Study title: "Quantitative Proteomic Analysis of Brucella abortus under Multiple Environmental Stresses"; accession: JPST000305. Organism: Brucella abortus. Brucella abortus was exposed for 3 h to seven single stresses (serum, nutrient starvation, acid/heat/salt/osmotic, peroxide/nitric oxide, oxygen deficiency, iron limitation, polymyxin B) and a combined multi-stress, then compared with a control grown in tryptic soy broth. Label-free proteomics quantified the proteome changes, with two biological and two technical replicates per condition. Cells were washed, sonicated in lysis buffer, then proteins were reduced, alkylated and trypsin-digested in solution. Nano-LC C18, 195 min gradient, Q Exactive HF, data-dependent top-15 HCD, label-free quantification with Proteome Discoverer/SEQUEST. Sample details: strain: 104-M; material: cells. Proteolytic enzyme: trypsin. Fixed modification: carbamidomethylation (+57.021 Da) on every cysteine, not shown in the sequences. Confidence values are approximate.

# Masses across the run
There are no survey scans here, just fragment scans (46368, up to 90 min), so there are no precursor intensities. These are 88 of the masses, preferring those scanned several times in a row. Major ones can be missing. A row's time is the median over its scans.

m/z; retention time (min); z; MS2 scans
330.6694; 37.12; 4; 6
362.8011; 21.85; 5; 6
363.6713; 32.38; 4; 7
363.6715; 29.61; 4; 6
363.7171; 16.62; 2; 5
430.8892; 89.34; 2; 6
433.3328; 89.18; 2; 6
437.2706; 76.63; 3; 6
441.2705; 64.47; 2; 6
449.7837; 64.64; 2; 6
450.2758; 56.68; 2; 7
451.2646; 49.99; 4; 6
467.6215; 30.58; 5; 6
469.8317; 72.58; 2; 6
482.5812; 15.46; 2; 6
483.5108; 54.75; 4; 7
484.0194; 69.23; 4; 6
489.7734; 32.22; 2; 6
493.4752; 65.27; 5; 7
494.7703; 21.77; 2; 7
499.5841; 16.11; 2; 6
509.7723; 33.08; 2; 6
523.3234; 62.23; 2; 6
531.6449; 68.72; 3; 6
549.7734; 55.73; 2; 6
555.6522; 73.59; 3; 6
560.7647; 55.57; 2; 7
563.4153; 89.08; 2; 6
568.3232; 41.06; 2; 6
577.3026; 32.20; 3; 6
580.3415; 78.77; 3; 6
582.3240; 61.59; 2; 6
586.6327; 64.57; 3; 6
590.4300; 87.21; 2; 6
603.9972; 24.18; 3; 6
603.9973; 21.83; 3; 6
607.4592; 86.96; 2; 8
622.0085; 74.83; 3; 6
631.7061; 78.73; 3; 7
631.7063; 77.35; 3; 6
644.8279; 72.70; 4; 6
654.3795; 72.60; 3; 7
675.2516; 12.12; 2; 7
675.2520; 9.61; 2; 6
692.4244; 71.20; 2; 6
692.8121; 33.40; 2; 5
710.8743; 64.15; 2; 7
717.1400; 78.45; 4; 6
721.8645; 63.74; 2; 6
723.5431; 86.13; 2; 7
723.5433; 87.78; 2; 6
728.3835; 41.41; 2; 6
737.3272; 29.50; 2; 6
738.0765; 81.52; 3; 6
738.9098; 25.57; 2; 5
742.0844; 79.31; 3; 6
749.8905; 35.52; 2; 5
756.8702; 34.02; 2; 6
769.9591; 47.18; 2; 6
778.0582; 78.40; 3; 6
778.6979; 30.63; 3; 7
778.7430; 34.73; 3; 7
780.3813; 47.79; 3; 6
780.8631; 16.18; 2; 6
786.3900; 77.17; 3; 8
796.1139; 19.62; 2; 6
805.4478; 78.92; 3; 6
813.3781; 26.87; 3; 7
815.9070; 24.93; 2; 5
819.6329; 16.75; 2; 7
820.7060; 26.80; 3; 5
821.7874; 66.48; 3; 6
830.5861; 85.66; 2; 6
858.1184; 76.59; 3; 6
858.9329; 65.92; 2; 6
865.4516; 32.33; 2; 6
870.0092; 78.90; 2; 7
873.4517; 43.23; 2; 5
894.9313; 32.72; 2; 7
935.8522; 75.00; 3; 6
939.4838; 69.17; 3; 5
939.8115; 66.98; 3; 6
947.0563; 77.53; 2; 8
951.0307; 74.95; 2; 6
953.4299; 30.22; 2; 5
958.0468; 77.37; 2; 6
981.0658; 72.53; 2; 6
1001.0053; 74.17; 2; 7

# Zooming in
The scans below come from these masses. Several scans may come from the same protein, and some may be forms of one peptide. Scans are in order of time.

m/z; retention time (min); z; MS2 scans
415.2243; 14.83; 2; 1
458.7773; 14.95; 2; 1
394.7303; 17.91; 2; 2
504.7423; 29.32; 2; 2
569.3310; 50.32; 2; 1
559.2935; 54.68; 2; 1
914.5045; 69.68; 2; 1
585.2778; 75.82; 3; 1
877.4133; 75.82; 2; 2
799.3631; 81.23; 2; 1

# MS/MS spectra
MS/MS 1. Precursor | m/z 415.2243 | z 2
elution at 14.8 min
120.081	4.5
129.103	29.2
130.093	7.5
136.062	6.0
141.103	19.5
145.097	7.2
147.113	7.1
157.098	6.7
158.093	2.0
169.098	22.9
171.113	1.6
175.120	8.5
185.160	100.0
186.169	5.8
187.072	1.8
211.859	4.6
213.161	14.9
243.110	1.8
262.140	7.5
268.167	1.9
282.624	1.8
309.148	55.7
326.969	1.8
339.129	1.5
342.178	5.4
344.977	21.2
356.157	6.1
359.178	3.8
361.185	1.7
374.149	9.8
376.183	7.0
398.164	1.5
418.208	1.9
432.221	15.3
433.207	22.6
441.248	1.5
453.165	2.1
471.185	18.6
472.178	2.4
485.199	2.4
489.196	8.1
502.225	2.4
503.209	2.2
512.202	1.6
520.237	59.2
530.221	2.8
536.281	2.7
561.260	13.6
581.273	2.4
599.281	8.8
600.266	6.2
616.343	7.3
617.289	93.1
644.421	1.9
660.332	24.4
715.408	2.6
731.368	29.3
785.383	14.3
Peptide candidates: {"VIPSGNDK": "secure, 99%"}
Ions assigned: 129.10 = y1-H2O, 147.11 = y1, 213.16 = b2, 262.14 = y2, 309.15 = y6²⁺, 356.16 = int. PSGN, 376.18 = y3, 433.21 = y4, 471.19 = int. PSGND, 502.23 = y5-H2O, 503.21 = y5-NH3, 520.24 = y5, 599.28 = y6-H2O, 600.27 = y6-NH3, 617.29 = y6

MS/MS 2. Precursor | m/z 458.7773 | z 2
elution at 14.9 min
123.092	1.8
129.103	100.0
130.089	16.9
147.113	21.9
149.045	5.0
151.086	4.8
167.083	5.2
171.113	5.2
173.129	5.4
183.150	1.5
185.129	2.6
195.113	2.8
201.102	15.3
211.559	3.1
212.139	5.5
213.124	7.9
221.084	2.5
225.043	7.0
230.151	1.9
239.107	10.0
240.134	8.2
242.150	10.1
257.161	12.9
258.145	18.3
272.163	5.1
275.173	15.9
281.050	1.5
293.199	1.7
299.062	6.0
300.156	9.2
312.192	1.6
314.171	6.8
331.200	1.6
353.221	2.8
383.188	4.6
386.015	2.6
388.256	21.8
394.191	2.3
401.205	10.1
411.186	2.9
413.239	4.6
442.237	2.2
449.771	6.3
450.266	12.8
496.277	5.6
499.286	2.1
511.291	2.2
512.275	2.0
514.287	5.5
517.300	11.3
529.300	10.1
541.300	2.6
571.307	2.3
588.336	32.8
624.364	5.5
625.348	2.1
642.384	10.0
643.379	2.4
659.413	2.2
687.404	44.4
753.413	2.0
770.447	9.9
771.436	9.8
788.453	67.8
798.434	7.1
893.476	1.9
Peptide candidates: {"KTVAELQK": "secure, 99%"}
Ions assigned: 129.10 = y1-H2O, 130.09 = y1-NH3, 147.11 = y1, 171.11 = int. VA, 212.14 = b2-H2O, 213.12 = b2-NH3, 230.15 = b2, 242.15 = int. LQ, 257.16 = y2-H2O, 258.15 = y2-NH3, 272.16 = int. TVA, 275.17 = y2, 300.16 = int. VAE, 312.19 = b3-NH3, 314.17 = int. AEL, 388.26 = y3, 401.21 = int. TVAE, 413.24 = int. VAEL, 449.77 = p-H2O²⁺, 450.27 = p-NH3²⁺, 499.29 = y4-H2O, 511.29 = b5-H2O, 512.28 = b5-NH3, 517.30 = y4, 529.30 = b5, 571.31 = y5-NH3, 588.34 = y5, 642.38 = b6, 687.40 = y6, 753.41 = b7-NH3, 770.45 = b7, 771.44 = y7-NH3, 788.45 = y7

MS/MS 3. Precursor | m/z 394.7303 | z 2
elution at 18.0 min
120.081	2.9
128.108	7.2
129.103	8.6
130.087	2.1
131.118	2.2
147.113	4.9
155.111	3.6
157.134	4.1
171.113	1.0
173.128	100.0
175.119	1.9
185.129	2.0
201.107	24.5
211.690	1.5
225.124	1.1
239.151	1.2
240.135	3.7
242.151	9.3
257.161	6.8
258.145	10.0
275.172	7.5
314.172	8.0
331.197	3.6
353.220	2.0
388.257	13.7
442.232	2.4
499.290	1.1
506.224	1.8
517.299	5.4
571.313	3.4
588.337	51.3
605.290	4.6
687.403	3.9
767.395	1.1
Relative to scan 2, this peptide measures about 128.09 Da lighter. Recurring here: that scan's y1, y2, y3, y4, y5 and y6.
Peptide candidates: {"TVAELQK": "secure, 99%"}
Ions assigned: 129.10 = y1-H2O, 130.09 = y1-NH3, 147.11 = y1, 171.11 = int. VA, 173.13 = a2, 242.15 = int. LQ, 257.16 = y2-H2O, 258.15 = y2-NH3, 275.17 = y2, 314.17 = int. AEL, 388.26 = y3, 442.23 = int. AELQ, 499.29 = y4-H2O, 517.30 = y4, 571.31 = y5-NH3, 588.34 = y5, 687.40 = y6

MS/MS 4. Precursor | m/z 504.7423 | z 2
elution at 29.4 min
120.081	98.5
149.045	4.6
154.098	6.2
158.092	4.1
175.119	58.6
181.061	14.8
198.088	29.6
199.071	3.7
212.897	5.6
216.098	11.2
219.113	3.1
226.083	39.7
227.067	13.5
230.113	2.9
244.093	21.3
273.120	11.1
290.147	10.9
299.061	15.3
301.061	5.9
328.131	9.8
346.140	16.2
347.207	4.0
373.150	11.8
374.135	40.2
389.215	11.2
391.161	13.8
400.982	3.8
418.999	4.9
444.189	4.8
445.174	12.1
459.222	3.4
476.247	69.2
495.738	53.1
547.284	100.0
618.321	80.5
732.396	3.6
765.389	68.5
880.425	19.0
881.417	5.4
Peptide candidates: {"QDFAASVDR": "secure, 99%"}
Ions assigned: 120.08 = immonium F, 158.09 = y1-NH3, 175.12 = y1, 216.10 = a2, 219.11 = int. FA, 226.08 = b2-H2O, 227.07 = b2-NH3, 230.11 = y4-NH3²⁺, 244.09 = b2, 273.12 = y2-NH3, 290.15 = y2, 373.15 = b3-H2O, 374.14 = b3-NH3, 389.22 = y3, 391.16 = b3, 444.19 = b4-H2O, 445.17 = b4-NH3, 459.22 = y4-NH3, 476.25 = y4, 495.74 = p-H2O²⁺, 547.28 = y5, 618.32 = y6, 765.39 = y7, 880.43 = y8

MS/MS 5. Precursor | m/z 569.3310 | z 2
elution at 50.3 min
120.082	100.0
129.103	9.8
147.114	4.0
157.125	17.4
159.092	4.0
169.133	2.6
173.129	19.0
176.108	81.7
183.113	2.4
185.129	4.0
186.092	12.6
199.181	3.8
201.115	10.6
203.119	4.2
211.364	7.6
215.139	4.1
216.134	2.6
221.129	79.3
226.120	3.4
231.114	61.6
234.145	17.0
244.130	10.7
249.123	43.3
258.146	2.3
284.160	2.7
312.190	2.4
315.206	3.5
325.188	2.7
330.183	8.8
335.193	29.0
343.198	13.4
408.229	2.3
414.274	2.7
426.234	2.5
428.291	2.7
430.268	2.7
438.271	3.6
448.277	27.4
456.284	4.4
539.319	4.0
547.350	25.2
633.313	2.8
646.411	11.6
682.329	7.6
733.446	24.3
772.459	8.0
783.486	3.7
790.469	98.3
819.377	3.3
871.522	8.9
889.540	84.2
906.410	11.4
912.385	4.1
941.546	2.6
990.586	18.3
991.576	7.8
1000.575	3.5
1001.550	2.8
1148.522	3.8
Peptide candidates: {"FTVGSVVLTSK": "secure, 99%"}
Ions assigned: 120.08 = immonium F, 129.10 = y1-H2O, 147.11 = y1, 215.14 = int. LT, 216.13 = y2-H2O, 221.13 = a2, 226.12 = int. VGS-H2O, 231.11 = b2-H2O, 234.15 = y2, 244.13 = int. VGS, 249.12 = b2, 258.15 = int. TVG, 330.18 = b3-H2O, 335.19 = y3, 343.20 = int. VGSV, 430.27 = y4-H2O, 448.28 = y4, 547.35 = y5, 646.41 = y6, 733.45 = y7, 772.46 = y8-H2O, 790.47 = y8, 871.52 = y9-H2O, 889.54 = y9, 990.59 = y10

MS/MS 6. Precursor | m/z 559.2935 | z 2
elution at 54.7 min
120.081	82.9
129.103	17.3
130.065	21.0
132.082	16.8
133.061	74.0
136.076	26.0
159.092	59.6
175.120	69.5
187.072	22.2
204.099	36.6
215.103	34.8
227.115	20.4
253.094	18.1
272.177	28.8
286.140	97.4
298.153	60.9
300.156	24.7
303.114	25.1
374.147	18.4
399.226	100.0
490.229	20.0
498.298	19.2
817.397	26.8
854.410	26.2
Peptide candidates: unknown

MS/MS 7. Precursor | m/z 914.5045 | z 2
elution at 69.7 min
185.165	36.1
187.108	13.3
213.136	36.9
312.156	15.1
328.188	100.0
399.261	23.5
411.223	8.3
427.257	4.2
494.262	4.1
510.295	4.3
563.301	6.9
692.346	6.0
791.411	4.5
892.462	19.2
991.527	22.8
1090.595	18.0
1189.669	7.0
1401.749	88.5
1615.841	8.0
Peptide candidates: {"LVDVPDVVVTVELSDTK": "secure, 99%"}
Ions assigned: 185.17 = a2, 312.16 = int. DVP, 328.19 = b3, 399.26 = a4, 411.22 = int. VDVP, 427.26 = b4, 510.30 = int. PDVVV, 563.30 = y5, 692.35 = y6, 791.41 = y7, 892.46 = y8, 991.53 = y9, 1090.60 = y10, 1189.67 = y11, 1401.75 = y13, 1615.84 = y15

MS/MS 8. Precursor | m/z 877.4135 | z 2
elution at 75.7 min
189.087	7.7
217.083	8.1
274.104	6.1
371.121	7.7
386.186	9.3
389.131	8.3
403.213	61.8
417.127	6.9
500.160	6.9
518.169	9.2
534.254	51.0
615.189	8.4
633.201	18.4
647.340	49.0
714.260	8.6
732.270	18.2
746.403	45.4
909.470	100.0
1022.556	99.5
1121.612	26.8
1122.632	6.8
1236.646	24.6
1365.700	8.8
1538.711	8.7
Peptide candidates: {"DTGDEDVLYVLMPMR": "secure, 99%"}
Ions assigned: 189.09 = a2, 217.08 = b2, 274.10 = b3, 371.12 = b4-H2O, 386.19 = y3-NH3, 389.13 = b4, 403.21 = y3, 417.13 = int. GDED, 500.16 = b5-H2O, 518.17 = b5, 534.25 = y4, 615.19 = b6-H2O, 633.20 = b6, 647.34 = y5, 714.26 = b7-H2O, 732.27 = b7, 746.40 = y6, 909.47 = y7, 1022.56 = y8, 1236.65 = y10, 1365.70 = y11

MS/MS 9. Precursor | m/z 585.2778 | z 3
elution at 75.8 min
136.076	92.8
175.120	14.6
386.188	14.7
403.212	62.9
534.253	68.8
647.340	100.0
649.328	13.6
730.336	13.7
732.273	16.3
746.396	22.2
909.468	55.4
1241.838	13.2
The same neutral mass as scan 8, in a different charge state and at about the same time. The peaks in common include that scan's b7, y3, y4, y5, y6 and y7.
Peptide candidates: {"DTGDEDVLYVLMPMR": "secure, 99%"}
Ions assigned: 136.08 = immonium Y, 175.12 = y1, 386.19 = y3-NH3, 403.21 = y3, 534.25 = y4, 647.34 = y5, 732.27 = b7, 746.40 = y6, 909.47 = y7

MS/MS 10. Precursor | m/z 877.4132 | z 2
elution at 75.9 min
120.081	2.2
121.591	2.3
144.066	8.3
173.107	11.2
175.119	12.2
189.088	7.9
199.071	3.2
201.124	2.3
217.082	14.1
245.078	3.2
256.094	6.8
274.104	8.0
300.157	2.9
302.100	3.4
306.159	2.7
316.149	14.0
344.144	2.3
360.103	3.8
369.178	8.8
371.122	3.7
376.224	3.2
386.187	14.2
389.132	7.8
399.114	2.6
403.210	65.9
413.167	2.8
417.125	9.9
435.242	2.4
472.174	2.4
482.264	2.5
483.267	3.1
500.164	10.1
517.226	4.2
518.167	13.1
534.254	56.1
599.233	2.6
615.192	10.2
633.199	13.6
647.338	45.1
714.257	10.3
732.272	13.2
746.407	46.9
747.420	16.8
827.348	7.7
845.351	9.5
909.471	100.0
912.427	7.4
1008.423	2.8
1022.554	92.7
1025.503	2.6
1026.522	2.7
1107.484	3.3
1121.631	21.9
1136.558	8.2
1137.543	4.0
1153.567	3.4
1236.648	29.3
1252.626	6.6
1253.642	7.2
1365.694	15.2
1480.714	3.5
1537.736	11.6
Same neutral mass as scan 9, in a different charge state and at about the same time. Recurring here: that scan's b7, y1, y3, y4, y5, y6 and y7.
Peptide candidates: {"DTGDEDVLYVLMPMR": "secure, 99%"}
Ions assigned: 175.12 = y1, 189.09 = a2, 199.07 = b2-H2O, 217.08 = b2, 245.08 = int. DE, 256.09 = b3-H2O, 274.10 = b3, 302.10 = int. GDE, 306.16 = y2, 344.14 = int. EDV, 360.10 = int. DED, 371.12 = b4-H2O, 376.22 = int. VLY, 386.19 = y3-NH3, 389.13 = b4, 403.21 = y3, 417.13 = int. GDED, 500.16 = b5-H2O, 517.23 = y4-NH3, 518.17 = b5, 534.25 = y4, 615.19 = b6-H2O, 633.20 = b6, 647.34 = y5, 714.26 = b7-H2O, 732.27 = b7, 746.41 = y6, 827.35 = b8-H2O, 845.35 = b8, 909.47 = y7, 1008.42 = b9, 1022.55 = y8, 1107.48 = b10, 1121.63 = y9, 1236.65 = y10, 1365.69 = y11, 1480.71 = y12, 1537.74 = y13

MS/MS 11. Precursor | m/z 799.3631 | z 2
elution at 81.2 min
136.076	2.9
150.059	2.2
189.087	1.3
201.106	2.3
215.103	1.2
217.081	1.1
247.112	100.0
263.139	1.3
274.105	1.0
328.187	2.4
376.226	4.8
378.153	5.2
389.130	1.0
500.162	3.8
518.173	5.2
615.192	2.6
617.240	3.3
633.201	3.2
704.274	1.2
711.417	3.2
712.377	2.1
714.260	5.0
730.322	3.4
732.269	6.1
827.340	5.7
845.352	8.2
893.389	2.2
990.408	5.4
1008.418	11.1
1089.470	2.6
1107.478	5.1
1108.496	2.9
Relative to scan 9, this peptide measures about 156.10 Da lighter. Shared peaks include scan 9's b7. Shifted by that mass: that scan's y3 to 247.11 (y2 here), y4 to 378.15 (y3 here).
Peptide candidates: {"DTGDEDVLYVLMPM": "secure, 99%"}
Ions assigned: 136.08 = immonium Y, 150.06 = y1, 189.09 = a2, 215.10 = int. DV, 217.08 = b2, 247.11 = y2, 263.14 = int. YV, 274.11 = b3, 328.19 = int. DVL, 376.23 = int. VLY, 378.15 = y3, 389.13 = b4, 500.16 = b5-H2O, 518.17 = b5, 615.19 = b6-H2O, 633.20 = b6, 704.27 = a7, 714.26 = b7-H2O, 732.27 = b7, 827.34 = b8-H2O, 845.35 = b8, 990.41 = b9-H2O, 1008.42 = b9, 1089.47 = b10-H2O, 1107.48 = b10

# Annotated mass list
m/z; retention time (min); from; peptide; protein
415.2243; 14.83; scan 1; VIPSGNDK; dnaN
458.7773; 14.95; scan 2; KTVAELQK; dnaN
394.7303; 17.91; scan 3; TVAELQK; dnaN
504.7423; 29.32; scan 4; QDFAASVDR; dnaN
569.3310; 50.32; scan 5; FTVGSVVLTSK; dnaN
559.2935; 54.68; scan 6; no label; -
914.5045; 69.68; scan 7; LVDVPDVVVTVELSDTK; dnaN
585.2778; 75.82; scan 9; DTGDEDVLYVLMPMR; dnaN
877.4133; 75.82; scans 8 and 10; DTGDEDVLYVLMPMR; dnaN
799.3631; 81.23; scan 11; DTGDEDVLYVLMPM; dnaN

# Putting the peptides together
- Scans 1, 2, 3, 4, 5, 7, 8, 9, 10 and 11: 8 peptides of Beta sliding clamp (dnaN, Q57G09). These scans cover residues 229-253, 256-266, 278-285, 292-300 and 382-396 of its 397 residues.